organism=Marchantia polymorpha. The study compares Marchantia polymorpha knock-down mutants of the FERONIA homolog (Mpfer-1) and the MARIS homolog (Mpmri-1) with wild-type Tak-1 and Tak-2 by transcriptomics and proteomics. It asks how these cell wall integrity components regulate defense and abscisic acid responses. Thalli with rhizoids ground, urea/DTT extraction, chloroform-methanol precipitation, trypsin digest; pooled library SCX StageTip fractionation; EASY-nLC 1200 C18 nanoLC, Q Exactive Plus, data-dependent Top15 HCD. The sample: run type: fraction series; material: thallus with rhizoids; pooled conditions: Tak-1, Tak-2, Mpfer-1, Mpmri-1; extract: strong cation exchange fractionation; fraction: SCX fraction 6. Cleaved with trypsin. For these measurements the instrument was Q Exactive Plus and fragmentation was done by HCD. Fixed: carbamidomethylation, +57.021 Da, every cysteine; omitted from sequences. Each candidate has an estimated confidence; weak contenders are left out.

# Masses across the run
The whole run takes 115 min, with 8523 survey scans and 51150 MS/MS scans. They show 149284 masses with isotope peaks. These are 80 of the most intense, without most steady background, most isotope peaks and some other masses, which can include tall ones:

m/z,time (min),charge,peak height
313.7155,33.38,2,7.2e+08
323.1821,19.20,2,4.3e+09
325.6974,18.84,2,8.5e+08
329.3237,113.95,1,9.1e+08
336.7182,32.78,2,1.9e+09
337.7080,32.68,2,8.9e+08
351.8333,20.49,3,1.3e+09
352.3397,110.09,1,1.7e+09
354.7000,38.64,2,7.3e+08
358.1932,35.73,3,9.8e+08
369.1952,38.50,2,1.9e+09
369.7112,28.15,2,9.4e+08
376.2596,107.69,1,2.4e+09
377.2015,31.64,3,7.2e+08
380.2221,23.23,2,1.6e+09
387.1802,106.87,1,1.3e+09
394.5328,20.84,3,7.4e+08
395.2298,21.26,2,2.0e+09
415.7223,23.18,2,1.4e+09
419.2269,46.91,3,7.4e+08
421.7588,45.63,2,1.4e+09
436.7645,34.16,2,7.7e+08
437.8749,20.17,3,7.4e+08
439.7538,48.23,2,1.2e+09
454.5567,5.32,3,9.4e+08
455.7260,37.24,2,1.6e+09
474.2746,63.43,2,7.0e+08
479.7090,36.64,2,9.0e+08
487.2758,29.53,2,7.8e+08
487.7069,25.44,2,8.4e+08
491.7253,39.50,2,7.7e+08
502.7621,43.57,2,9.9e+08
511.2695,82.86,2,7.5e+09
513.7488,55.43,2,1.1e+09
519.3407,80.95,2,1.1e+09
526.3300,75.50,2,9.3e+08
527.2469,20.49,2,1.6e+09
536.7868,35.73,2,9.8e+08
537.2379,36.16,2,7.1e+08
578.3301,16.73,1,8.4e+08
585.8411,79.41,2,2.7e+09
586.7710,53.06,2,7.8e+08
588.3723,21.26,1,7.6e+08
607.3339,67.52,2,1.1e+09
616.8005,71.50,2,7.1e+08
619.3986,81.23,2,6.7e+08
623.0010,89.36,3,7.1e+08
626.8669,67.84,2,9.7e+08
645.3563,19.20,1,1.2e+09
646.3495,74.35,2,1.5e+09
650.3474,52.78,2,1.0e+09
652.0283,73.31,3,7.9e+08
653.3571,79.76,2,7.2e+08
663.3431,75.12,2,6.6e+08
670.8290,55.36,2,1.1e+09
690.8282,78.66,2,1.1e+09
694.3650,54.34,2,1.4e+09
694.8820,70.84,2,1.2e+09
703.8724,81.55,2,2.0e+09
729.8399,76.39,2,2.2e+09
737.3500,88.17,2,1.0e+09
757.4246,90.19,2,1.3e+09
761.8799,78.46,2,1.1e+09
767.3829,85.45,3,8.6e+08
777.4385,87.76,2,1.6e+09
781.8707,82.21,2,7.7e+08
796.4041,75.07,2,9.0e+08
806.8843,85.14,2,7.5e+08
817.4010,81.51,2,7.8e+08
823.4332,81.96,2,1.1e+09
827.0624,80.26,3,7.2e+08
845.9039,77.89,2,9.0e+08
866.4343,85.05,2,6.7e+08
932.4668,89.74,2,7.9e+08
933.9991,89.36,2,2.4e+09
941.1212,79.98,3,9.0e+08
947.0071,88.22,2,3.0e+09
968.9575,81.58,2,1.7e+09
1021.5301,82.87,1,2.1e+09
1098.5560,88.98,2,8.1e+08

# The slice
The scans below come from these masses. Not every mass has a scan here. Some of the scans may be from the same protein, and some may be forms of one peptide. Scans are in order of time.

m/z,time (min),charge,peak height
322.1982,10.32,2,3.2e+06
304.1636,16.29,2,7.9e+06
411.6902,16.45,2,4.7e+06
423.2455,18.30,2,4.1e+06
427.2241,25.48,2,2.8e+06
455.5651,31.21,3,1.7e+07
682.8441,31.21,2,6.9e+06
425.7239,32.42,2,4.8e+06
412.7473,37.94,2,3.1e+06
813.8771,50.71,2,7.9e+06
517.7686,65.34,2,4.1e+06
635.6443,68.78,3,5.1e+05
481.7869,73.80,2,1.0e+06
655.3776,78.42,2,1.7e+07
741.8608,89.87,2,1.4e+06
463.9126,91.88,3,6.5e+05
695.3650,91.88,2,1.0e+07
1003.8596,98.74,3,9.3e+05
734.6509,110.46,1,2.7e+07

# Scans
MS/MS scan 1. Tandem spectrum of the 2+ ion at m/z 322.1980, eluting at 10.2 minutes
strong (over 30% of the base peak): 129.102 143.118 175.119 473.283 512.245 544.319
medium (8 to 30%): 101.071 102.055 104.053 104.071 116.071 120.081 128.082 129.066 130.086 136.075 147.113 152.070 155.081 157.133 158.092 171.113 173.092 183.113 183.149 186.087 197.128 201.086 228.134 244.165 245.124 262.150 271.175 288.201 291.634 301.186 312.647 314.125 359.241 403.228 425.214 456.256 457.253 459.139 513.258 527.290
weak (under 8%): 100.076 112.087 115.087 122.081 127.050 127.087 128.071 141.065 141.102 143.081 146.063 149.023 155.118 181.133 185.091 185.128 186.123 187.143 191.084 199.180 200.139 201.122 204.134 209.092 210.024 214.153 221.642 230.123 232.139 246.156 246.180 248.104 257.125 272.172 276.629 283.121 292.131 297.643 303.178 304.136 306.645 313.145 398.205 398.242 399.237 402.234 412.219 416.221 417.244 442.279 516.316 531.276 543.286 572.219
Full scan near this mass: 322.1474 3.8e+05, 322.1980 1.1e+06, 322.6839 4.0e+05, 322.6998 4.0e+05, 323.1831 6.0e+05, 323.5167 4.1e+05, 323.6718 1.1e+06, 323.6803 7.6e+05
Suggested sequence: unknown

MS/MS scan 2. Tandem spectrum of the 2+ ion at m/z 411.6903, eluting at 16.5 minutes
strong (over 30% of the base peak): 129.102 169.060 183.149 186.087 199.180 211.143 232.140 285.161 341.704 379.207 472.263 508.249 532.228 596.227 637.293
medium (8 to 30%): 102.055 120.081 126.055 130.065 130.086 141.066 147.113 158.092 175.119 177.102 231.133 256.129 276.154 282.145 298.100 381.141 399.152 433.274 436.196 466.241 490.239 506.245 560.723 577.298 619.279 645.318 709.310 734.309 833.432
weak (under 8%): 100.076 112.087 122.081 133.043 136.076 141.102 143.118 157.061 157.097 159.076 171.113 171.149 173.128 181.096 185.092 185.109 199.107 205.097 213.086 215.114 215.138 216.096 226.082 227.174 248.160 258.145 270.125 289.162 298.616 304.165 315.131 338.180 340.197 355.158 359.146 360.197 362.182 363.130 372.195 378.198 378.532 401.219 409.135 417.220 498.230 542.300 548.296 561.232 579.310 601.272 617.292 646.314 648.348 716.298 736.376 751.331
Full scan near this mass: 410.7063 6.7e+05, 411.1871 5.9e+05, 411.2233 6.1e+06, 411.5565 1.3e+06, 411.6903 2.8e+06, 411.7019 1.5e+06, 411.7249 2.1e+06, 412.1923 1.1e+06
Suggested sequence: ANEEFGR
Confidence in the match: confident, 99%
Runners-up: none found
Labelled peaks:
Imm-E	102.055
Imm-R-NH3	112.087
Imm-F	120.081
a2	158.092
b2-NH3	169.060
y1	175.119
b2	186.087
y2-NH3	215.114
y2	232.140
b3-NH3	298.100
b3	315.131
y3-NH3	362.182
y3	379.207
y4-H2O	490.239
y4	508.249
y5-H2O	619.279
y5	637.293
y6-NH3	734.309
y6	751.331

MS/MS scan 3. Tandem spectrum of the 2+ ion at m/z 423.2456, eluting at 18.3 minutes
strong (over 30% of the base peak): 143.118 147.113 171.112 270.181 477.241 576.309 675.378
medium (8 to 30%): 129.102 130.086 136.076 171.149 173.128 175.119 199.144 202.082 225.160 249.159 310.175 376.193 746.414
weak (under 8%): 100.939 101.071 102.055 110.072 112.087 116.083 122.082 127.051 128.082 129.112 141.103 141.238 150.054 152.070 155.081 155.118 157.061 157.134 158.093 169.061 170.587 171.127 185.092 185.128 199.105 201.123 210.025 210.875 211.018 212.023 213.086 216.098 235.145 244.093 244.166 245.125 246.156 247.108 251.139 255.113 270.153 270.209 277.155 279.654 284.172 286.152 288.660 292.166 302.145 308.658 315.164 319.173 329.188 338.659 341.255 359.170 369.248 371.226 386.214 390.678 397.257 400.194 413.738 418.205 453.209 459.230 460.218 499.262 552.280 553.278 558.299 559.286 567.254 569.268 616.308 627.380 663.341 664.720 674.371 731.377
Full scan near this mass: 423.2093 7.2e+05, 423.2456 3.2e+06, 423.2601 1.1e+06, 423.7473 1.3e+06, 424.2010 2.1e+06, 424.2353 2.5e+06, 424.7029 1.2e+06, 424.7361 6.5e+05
Suggested sequence: VAVVTGGSR
Confidence in the match: confident, 99%
Runners-up: none found
Labelled peaks:
Imm-R-NH3	112.087
Imm-R	129.112
a2	143.118
y1-NH3	158.093
b2	171.112
int(VV-CO)	171.149
int(VT-CO)	173.128
y1	175.119
int(VV)	199.144
int(VT)	201.123
int(GGS)	202.082
int(TGG)	216.098
y2-NH3	245.125
b3	270.181
y6-H2O++	279.654
y6++	288.660
y3-NH3	302.145
int(VTGG)	315.164
y3	319.173
y7-H2O++	329.188
a4	341.255
y4-NH3	359.170
b4	369.248
int(AVVT)	371.226
y4	376.193
y5-H2O	459.230
y5-NH3	460.218
y5	477.241
y6-H2O	558.299
y6-NH3	559.286
y6	576.309
y7	675.378
y8	746.414

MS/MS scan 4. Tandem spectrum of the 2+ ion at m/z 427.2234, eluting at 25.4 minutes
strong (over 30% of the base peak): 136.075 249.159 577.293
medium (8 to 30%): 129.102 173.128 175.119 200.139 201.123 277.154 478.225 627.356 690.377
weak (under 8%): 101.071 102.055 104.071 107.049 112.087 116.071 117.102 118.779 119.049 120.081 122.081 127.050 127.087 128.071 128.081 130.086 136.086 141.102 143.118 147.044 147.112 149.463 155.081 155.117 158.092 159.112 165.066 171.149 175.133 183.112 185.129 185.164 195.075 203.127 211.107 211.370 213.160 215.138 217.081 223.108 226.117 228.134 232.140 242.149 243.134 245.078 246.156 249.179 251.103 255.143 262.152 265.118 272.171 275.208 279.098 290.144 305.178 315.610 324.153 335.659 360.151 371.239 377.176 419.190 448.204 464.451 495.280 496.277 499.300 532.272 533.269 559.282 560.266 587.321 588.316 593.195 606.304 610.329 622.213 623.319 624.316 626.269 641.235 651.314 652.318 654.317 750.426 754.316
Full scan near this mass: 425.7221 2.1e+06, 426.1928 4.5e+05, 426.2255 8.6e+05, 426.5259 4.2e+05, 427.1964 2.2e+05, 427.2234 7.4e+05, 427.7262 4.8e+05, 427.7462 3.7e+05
Suggested sequence: YIVTSDR
Confidence in the match: confident, 98%
Runners-up: none found
Labelled peaks:
Imm-R-NH3	112.087
Imm-Y	136.075
y1-NH3	158.092
int(VT-CO)	173.128
y1	175.119
int(VT-H2O)	183.112
int(IV-CO)	185.164
int(VT)	201.123
int(IV)	213.160
a2	249.159
b2	277.154
y2	290.144
y3-NH3	360.151
y3	377.176
y4	478.225
y5-H2O	559.282
y5-NH3	560.266
y5	577.293
y6	690.377

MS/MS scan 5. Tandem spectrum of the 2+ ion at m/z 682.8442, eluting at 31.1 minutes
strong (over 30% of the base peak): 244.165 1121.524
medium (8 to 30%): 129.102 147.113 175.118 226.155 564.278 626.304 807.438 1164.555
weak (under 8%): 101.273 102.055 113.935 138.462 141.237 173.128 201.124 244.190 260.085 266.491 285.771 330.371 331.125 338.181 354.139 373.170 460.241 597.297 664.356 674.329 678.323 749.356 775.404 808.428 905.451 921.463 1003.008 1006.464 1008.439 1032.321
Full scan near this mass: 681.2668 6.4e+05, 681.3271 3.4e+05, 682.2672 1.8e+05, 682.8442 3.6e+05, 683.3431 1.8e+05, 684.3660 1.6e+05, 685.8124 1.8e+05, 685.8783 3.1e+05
Suggested sequence: LSGDANPIHTDPK
Confidence in the match: confident, 99%
Runners-up: none found
Labelled peaks:
y1-H2O	129.102
y1	147.113
a2	173.128
b2	201.124
y2-H2O	226.155
y2	244.165
int(SGD)	260.085
int(SGDA)	331.125
int(HTD)	354.139
b4	373.170
y4	460.241
int(PIHTD)	564.278
y5	597.297
y12++	626.304
precursor-NH3++	674.329
y7	807.438
b9	905.451
y8	921.463
b11	1121.524
y11	1164.555

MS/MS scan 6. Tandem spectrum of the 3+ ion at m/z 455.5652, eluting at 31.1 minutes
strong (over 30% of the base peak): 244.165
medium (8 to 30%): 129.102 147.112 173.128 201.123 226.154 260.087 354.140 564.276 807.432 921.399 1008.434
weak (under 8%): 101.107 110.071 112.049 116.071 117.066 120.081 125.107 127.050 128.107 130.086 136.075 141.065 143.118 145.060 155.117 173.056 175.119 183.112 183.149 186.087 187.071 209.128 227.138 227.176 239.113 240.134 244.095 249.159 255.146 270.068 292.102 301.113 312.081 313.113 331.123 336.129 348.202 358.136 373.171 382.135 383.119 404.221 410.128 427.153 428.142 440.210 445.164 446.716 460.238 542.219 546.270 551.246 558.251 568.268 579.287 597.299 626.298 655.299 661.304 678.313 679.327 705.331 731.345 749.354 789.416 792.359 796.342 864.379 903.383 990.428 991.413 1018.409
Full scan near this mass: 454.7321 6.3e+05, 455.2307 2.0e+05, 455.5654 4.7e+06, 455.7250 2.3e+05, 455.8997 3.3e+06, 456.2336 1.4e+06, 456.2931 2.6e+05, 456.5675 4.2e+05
The same neutral mass as scan 5, at another charge and at about the same time. Recurring here: scan 5's b2, b4, y1, y2, y4, y5, y7 and y12++.
Suggested sequence: LSGDANPIHTDPK
Confidence in the match: confident, 99%
Runners-up: none found
Labelled peaks:
Imm-K	101.107
Imm-H	110.071
int(SG-CO)	117.066
int(SG-H2O)	127.050
y1-H2O	129.102
y1-NH3	130.086
int(SG)	145.060
y1	147.112
int(GD)	173.056
a2	173.128
b2-H2O	183.112
int(AN)	186.087
int(DA)	187.071
b2	201.123
y2-H2O	226.154
y2-NH3	227.138
int(HT)	239.113
b3-H2O	240.134
y2	244.165
int(SGD)	260.087
int(DAN)	301.113
int(SGDA)	331.123
int(HTD-H2O)	336.129
int(PIH)	348.202
int(HTD)	354.140
int(GDAN)	358.136
b4	373.171
y7++	404.221
y4	460.238
b6	558.251
int(PIHTD)	564.276
y5-H2O	579.287
y5	597.299
y12++	626.298
b7	655.299
y7-H2O	789.416
y7	807.432

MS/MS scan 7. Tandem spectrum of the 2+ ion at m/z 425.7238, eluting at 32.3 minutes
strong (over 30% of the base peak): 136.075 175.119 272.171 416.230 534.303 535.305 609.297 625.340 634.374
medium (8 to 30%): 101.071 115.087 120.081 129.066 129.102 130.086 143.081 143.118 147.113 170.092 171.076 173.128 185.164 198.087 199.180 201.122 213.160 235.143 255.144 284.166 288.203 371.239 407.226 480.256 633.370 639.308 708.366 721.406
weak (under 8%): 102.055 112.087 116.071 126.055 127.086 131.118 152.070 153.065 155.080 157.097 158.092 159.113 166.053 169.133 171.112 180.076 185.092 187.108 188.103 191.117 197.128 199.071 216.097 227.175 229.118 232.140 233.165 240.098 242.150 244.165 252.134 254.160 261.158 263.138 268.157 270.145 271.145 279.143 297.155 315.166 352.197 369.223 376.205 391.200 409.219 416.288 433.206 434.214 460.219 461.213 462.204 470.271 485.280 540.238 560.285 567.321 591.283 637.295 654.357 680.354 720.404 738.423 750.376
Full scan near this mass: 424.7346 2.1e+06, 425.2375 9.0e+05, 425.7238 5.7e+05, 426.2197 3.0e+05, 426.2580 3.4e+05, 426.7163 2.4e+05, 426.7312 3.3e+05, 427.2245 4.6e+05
Suggested sequence: AAVEAFSR
Confidence in the match: fairly confident, 90%
Runners-up: none found
Labelled peaks:
Imm-E	102.055
Imm-R-NH3	112.087
a2	115.087
Imm-F	120.081
b2	143.081
y1-NH3	158.092
y1	175.119
b3	242.150
y3	409.219
y4	480.256
y5-H2O	591.283
y5	609.297
y6	708.366

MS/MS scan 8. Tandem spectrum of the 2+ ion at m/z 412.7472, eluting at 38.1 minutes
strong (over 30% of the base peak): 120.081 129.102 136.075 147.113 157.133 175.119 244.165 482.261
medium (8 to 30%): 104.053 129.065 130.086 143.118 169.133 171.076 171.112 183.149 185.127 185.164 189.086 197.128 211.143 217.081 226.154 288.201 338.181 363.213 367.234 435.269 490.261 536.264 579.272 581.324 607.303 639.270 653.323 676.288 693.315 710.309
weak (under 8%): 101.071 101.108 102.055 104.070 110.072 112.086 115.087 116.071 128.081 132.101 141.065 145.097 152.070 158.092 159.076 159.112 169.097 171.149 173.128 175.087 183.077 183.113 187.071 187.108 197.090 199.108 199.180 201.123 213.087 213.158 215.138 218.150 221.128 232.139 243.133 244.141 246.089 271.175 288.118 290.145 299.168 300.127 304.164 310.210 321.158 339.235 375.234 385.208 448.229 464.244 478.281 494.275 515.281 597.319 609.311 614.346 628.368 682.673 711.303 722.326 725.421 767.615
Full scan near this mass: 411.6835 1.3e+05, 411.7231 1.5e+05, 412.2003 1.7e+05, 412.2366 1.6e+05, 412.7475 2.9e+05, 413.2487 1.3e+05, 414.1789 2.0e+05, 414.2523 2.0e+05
Suggested sequence: VPLGVDPK
Confidence in the match: confident, 99%
Runners-up: none found
Labelled peaks:
Imm-K	101.108
y1-H2O	129.102
y1-NH3	130.086
y1	147.113
a2	169.133
b2	197.128
y2-H2O	226.154
y2	244.165
b3	310.210
y7++	363.213
b4	367.234
int(LGVD)	385.208
int(PLGVD)	482.261
y5	515.281
b6	581.324
y6	628.368
y7	725.421

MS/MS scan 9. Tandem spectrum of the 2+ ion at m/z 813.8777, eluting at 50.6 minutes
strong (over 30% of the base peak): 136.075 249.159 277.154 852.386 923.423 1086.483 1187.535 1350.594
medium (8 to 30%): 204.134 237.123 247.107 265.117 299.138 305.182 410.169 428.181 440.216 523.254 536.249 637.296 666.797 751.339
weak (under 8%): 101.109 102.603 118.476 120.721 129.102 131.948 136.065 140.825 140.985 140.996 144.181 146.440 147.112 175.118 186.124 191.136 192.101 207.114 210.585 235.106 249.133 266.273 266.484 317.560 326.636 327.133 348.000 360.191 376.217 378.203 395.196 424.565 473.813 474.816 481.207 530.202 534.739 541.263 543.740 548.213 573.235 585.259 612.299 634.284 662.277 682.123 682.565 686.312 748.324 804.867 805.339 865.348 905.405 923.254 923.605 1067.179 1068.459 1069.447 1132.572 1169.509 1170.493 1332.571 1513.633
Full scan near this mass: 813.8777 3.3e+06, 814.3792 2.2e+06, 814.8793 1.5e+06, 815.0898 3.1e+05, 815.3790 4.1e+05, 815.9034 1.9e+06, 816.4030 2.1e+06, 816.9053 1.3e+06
Suggested sequence: IYYTYATNTCATGK
Confidence in the match: confident, 99%
Runners-up: none found
Labelled peaks:
Imm-K	101.109
y1-H2O	129.102
Imm-Y	136.075
y1	147.112
y2-H2O	186.124
y2	204.134
int(YA-CO)	207.114
int(YA)	235.106
int(YT-CO)	237.123
int(YT-H2O)	247.107
a2	249.159
int(YT)	265.117
b2	277.154
int(YY-CO)	299.138
y3	305.182
int(YY)	327.133
y4	376.217
int(YYT-H2O)	410.169
int(YYT)	428.181
b3	440.216
b4-H2O	523.254
y10-H2O++	534.739
y5	536.249
b4	541.263
y11-H2O++	585.259
y6	637.296
y12-H2O++	666.797
b5-H2O	686.312
y13-H2O++	748.324
y7	751.339
precursor-H2O++	804.867
y8	852.386
y9-H2O	905.405
y9	923.423
y10	1086.483
y11	1187.535
y12	1350.594

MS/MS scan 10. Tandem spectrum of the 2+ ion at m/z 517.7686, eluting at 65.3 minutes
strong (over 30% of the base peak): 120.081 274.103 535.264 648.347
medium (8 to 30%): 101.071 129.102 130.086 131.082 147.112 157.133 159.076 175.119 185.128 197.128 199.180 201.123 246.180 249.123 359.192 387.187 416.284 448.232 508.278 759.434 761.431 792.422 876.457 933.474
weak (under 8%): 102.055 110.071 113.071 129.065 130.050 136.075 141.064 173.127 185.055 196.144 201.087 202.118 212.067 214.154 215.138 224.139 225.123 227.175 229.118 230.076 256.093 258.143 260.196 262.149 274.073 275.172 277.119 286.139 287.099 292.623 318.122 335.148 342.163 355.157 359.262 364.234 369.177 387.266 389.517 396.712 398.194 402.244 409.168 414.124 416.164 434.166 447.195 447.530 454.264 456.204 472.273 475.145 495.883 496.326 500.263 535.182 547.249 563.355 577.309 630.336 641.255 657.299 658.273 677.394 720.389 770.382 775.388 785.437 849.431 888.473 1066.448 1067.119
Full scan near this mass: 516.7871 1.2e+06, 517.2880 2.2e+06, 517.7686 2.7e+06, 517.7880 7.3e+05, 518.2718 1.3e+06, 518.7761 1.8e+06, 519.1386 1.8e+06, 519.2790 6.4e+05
Suggested sequence: TGDLLSLCR
Confidence in the match: confident, 99%
Runners-up: none found
Labelled peaks:
a2	131.082
b2-H2O	141.064
b2	159.076
int(LS-CO)	173.127
y1	175.119
int(LL-CO)	199.180
int(LS)	201.123
int(LL)	227.175
int(DL)	229.118
b3-H2O	256.093
b3	274.103
int(GDL)	286.139
y2-NH3	318.122
y2	335.148
a4	359.192
b4-H2O	369.177
b4	387.187
y3	448.232
y4	535.264
y5-H2O	630.336
y5	648.347
y6	761.431
y7	876.457
y8	933.474

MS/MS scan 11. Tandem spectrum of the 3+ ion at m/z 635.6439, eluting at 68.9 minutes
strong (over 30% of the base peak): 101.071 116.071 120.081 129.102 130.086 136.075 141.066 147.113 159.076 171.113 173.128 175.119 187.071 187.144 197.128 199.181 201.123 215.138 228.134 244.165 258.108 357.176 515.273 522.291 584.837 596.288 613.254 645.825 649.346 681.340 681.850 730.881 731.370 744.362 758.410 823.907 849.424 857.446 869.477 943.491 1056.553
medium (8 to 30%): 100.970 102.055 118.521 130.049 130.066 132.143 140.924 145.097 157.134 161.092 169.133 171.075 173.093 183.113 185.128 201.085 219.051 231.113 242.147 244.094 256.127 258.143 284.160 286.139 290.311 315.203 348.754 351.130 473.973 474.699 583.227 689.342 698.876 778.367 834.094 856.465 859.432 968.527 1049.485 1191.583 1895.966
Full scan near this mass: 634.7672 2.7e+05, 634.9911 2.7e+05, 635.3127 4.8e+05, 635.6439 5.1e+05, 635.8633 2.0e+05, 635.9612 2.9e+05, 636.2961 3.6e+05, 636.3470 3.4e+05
Suggested sequence: ADAGEVAVAAEAAEQAM[+15.9949]RK as its M+1 isotope
Confidence in the match: confident, 99%
Runners-up: none found
Labelled peaks:
Imm-Q	101.071
Imm-E	102.055
y1-H2O	129.102
y1-NH3	130.086
y1	147.113
a2	159.076
b2	187.071
int(AVA)	242.147
int(DAG)	244.094
b3	258.108
int(GEV)	286.139
int(AGEV)	357.176
y11++	596.288
y12++	645.825
y5	649.346
y13++	681.340
y14-CH4SO++	698.876
y14++	730.881
y16++	823.907
y7	849.424
y8-CH4SO	856.465
y17++	859.432
y9	1049.485
y11	1191.583

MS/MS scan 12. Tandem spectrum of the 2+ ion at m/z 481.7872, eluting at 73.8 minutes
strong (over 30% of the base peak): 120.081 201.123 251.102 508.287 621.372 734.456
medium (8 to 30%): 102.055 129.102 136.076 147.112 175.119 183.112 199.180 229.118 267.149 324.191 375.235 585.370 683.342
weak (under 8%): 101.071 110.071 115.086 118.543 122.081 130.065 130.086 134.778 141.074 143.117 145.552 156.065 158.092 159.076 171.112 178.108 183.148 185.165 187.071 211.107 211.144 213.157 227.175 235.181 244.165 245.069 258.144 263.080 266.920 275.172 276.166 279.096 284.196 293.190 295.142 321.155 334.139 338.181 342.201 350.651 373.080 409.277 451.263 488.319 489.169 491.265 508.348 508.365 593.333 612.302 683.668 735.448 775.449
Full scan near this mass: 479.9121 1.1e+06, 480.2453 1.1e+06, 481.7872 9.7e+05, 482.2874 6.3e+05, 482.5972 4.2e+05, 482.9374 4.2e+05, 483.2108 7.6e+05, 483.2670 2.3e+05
Suggested sequence: EVLIGLYR
Confidence in the match: confident, 99%
Runners-up: none found
Labelled peaks:
a1	102.055
Imm-Y	136.076
int(IG-CO)	143.117
y1-NH3	158.092
int(IG)	171.112
y1	175.119
int(VL-CO)	185.165
int(LI-CO)	199.180
a2	201.123
b2-H2O	211.107
int(VL)	213.157
int(LI)	227.175
b2	229.118
int(LIG)	284.196
y2-NH3	321.155
b3-H2O	324.191
y2	338.181
b3	342.201
y3	451.263
y4-NH3	491.265
y4	508.287
y5	621.372
y6	734.456

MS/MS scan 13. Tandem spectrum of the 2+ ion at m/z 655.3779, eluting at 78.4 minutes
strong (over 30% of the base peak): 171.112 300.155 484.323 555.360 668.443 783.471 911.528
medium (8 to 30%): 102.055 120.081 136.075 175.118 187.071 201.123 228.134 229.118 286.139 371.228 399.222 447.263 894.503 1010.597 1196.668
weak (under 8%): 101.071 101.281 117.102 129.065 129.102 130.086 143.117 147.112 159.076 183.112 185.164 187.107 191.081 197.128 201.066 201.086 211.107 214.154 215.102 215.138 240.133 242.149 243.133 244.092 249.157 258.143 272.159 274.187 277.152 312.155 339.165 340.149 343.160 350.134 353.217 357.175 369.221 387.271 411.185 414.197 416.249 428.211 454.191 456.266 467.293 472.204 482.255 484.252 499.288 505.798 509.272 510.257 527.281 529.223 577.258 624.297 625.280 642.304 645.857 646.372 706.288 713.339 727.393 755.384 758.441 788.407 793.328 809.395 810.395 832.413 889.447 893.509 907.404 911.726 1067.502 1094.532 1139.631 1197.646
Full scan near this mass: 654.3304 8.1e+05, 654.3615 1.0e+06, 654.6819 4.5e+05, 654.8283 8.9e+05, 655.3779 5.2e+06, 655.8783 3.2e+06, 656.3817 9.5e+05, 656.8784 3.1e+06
Suggested sequence: LGEVQDIAPLVR
Confidence in the match: confident, 99%
Runners-up: none found
Labelled peaks:
Imm-Q	101.071
Imm-E	102.055
a2	143.117
int(GE-CO)	159.076
b2	171.112
y1	175.118
int(GE)	187.071
int(EV-CO)	201.123
int(EV-H2O)	211.107
int(VQ)	228.134
int(EV)	229.118
int(QD)	244.092
a3	272.159
y2	274.187
int(GEV)	286.139
b3	300.155
int(EVQ-H2O)	339.165
int(VQD)	343.160
int(EVQ)	357.175
a4	371.228
y3	387.271
b4	399.222
int(GEVQ)	414.197
int(QDIA)	428.211
y8-H2O++	447.263
y8++	456.266
y4-NH3	467.293
int(EVQD)	472.204
y4	484.323
a5	499.288
y9++	505.798
b5-H2O	509.272
b5-NH3	510.257
b5	527.281
y5	555.360
b6-H2O	624.297
b6-NH3	625.280
b6	642.304
precursor-H2O++	646.372
y6	668.443
a7	727.393
b7	755.384
y7	783.471
b8-NH3	809.395
y8-H2O	893.509
y8-NH3	894.503
y8	911.528
y9	1010.597
y10	1139.631
y11	1196.668

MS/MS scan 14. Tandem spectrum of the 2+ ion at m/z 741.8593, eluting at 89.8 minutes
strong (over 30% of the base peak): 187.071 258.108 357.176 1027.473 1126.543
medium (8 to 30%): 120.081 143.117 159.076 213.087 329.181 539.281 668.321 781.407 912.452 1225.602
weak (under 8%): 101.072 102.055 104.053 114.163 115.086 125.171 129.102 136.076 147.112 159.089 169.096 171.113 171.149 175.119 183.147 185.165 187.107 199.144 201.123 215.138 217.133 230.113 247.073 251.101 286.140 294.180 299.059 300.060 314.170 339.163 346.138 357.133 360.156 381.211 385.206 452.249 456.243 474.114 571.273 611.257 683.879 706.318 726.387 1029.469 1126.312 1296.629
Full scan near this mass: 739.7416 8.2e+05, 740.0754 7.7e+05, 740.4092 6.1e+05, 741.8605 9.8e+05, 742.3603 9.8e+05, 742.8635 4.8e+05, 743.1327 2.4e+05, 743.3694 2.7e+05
Suggested sequence: DAAVVDMIESASFK
Confidence in the match: confident, 99%
Runners-up: none found
Labelled peaks:
Imm-E	102.055
Imm-M	104.053
Imm-F	120.081
y1-H2O	129.102
int(AV-CO)	143.117
y1	147.112
a2	159.076
int(AV)	171.113
int(VV-CO)	171.149
b2	187.071
int(VV)	199.144
a3	230.113
int(DM)	247.073
b3	258.108
y2	294.180
int(VVD)	314.170
a4	329.181
b4-H2O	339.163
b4	357.176
int(DMI)	360.156
y3	381.211
int(AVVD)	385.206
y4	452.249
b5	456.243
y5	539.281
b6	571.273
y6	668.321
y7	781.407
y8	912.452
y9	1027.473
y10	1126.543
y11	1225.602

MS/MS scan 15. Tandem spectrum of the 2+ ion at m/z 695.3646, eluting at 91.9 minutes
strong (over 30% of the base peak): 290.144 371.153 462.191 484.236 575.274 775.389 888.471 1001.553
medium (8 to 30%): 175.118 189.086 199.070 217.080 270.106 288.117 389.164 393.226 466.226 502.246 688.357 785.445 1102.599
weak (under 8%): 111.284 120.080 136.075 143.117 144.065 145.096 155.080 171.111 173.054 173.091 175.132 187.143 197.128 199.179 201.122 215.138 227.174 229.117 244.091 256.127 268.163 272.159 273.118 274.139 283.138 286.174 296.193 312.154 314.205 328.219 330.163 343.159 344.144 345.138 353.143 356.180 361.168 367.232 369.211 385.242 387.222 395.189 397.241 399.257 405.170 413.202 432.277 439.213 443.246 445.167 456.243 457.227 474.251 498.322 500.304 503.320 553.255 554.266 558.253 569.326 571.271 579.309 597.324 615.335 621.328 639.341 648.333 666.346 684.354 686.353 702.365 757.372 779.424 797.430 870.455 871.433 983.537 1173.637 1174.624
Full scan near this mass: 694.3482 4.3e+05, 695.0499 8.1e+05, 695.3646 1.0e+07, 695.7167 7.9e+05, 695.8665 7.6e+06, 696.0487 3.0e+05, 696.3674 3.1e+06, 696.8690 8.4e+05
Suggested sequence: DTATLLSILGDDR
Confidence in the match: confident, 99%
Runners-up: none found
Labelled peaks:
int(TA-CO)	145.096
int(TA-H2O)	155.080
int(GD)	173.054
int(TA)	173.091
y1	175.118
int(TL-CO)	187.143
a2	189.086
int(TL-H2O)	197.128
b2-H2O	199.070
int(LL-CO)	199.179
int(LS)	201.122
int(TL)	215.138
b2	217.080
int(LL)	227.174
int(TAT-H2O)	256.127
int(ATL-H2O)	268.163
b3-H2O	270.106
y2-NH3	273.118
int(TAT)	274.139
int(ATL)	286.174
b3	288.117
y2	290.144
int(LLS-H2O)	296.193
int(LLS)	314.205
int(TLL)	328.219
a4	361.168
b4-H2O	371.153
int(TATL)	387.222
b4	389.164
int(ATLL)	399.257
y3	405.170
y4-NH3	445.167
y4	462.191
a5	474.251
b5-H2O	484.236
b5	502.246
y5-NH3	558.253
y5	575.274
b6-H2O	597.324
b6	615.335
b7-H2O	684.354
precursor-H2O++	686.353
y6	688.357
b7	702.365
y7-H2O	757.372
y7	775.389
b8-H2O	797.430
y8-H2O	870.455
y8	888.471
y9-H2O	983.537
y9	1001.553
y10	1102.599
y11	1173.637
Probable second peptide in the scan: AVTLIQDLEESVPGQAATIK, 3+, precursor 695.05. Ions: b2 171.111, b3 272.159, b4 385.242, y4 432.277, b5 498.322, y8 785.445

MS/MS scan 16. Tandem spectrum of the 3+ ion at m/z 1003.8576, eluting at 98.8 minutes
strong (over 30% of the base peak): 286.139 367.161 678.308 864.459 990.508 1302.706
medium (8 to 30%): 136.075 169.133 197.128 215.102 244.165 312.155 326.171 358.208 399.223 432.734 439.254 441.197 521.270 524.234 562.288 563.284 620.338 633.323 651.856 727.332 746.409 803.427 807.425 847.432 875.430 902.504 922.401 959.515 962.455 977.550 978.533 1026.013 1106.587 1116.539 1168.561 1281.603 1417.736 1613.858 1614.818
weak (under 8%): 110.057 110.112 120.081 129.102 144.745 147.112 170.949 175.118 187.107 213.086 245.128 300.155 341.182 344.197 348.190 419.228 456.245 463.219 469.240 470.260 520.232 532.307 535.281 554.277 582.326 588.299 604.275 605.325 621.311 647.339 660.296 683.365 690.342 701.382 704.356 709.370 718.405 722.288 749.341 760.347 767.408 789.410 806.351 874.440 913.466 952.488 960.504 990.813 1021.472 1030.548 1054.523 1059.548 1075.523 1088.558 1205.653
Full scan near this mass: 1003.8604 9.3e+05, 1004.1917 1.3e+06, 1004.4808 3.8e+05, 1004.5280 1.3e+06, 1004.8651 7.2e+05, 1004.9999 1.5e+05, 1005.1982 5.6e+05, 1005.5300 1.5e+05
Suggested sequence: DVALYALGVGAPGPDPVDPVELPFVYNPK
Confidence in the match: confident, 99%
Runners-up: none found
Labelled peaks:
Imm-F	120.081
y1-H2O	129.102
Imm-Y	136.075
y1	147.112
int(PV-CO)	169.133
a2	187.107
int(PV)	197.128
int(PD)	213.086
b2	215.102
y2	244.165
int(PF)	245.128
b3	286.139
int(DPV)	312.155
int(PVE)	326.171
y3-NH3	341.182
int(PFV)	344.197
int(ALY)	348.190
y3	358.208
int(PGPD)	367.161
b4	399.223
int(ALYA)	419.228
y7++	432.734
int(PVEL)	439.254
int(DPVE)	441.197
y4	521.270
int(PDPVD)	524.234
b5	562.288
int(PGPDPV)	563.284
a6	605.325
y5	620.338
b6	633.323
y11++	651.856
y12++	709.370
b7	746.409
y6	767.408
b8	803.427
y14++	807.425
y7-NH3	847.432
y7	864.459
b9	902.504
y16++	913.466
b10	959.515
y8	977.550
y18++	990.508
b11	1030.548
y9	1106.587
y10	1205.653
y11	1302.706
y12	1417.736
y14	1613.858

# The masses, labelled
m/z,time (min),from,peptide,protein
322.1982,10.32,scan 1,unknown,-
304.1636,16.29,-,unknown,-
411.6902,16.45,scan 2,ANEEFGR,Uncharacterized protein (A0A176VLE3)
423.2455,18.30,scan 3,VAVVTGGSR,Uncharacterized protein (A0A176VLE3)
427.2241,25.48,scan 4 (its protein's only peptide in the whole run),YIVTSDR,tRNA (guanine-N(7)-)-methyltransferase non-catalytic subunit (A0A176WB24) (rests on one peptide)
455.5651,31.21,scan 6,LSGDANPIHTDPK,Uncharacterized protein (A0A176VLE3)
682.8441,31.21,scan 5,LSGDANPIHTDPK,Uncharacterized protein (A0A176VLE3)
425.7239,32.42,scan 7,AAVEAFSR,Uncharacterized protein (A0A176VLE3)
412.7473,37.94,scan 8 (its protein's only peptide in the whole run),VPLGVDPK,C3H1-type domain-containing protein (A0A176W9I8) (rests on one peptide)
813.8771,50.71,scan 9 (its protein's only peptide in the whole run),IYYTYATNTCATGK,SCP domain-containing protein (A0A176WRP1) (rests on one peptide)
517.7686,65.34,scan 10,TGDLLSLCR,Uncharacterized protein (A0A176VLE3)
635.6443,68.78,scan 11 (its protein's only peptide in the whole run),ADAGEVAVAAEAAEQAM[+15.9949]RK as its M+1 isotope,tRNA (guanine-N(7)-)-methyltransferase non-catalytic subunit (A0A176WB24) (rests on one peptide)
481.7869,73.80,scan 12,EVLIGLYR,NADH dehydrogenase [ubiquinone] 1 alpha subcomplex subunit 5 (A0A176VJ67)
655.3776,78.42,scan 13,LGEVQDIAPLVR,Uncharacterized protein (A0A176VLE3)
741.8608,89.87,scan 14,DAAVVDMIESASFK,CCR4-NOT transcription complex subunit 11 (A0A176VSG1)
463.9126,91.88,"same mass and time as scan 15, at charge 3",DTATLLSILGDDR,CCR4-NOT transcription complex subunit 11 (A0A176VSG1)
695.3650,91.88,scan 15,DTATLLSILGDDR,CCR4-NOT transcription complex subunit 11 (A0A176VSG1)
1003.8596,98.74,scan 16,DVALYALGVGAPGPDPVDPVELPFVYNPK,Uncharacterized protein (A0A176VLE3)
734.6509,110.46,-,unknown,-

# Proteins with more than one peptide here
- Scans 2, 3, 5, 6, 7, 10, 13 and 16: 7 peptides of Uncharacterized protein (AXG93_1275s1310, A0A176VLE3). These scans cover residues 7-15, 79-85, 162-169, 216-227, 316-344, 428-436 and 498-510 of its 602 residues.
- Scans 4 and 11: 2 peptides of tRNA (guanine-N(7)-)-methyltransferase non-catalytic subunit (AXG93_2956s1310, A0A176WB24). These scans cover residues 166-172 and 449-467 of its 496 residues.
- Scans 14 and 15: 2 peptides of CCR4-NOT transcription complex subunit 11 (AXG93_620s1380, A0A176VSG1). These scans cover residues 6-18 and 196-209 of its 429 residues.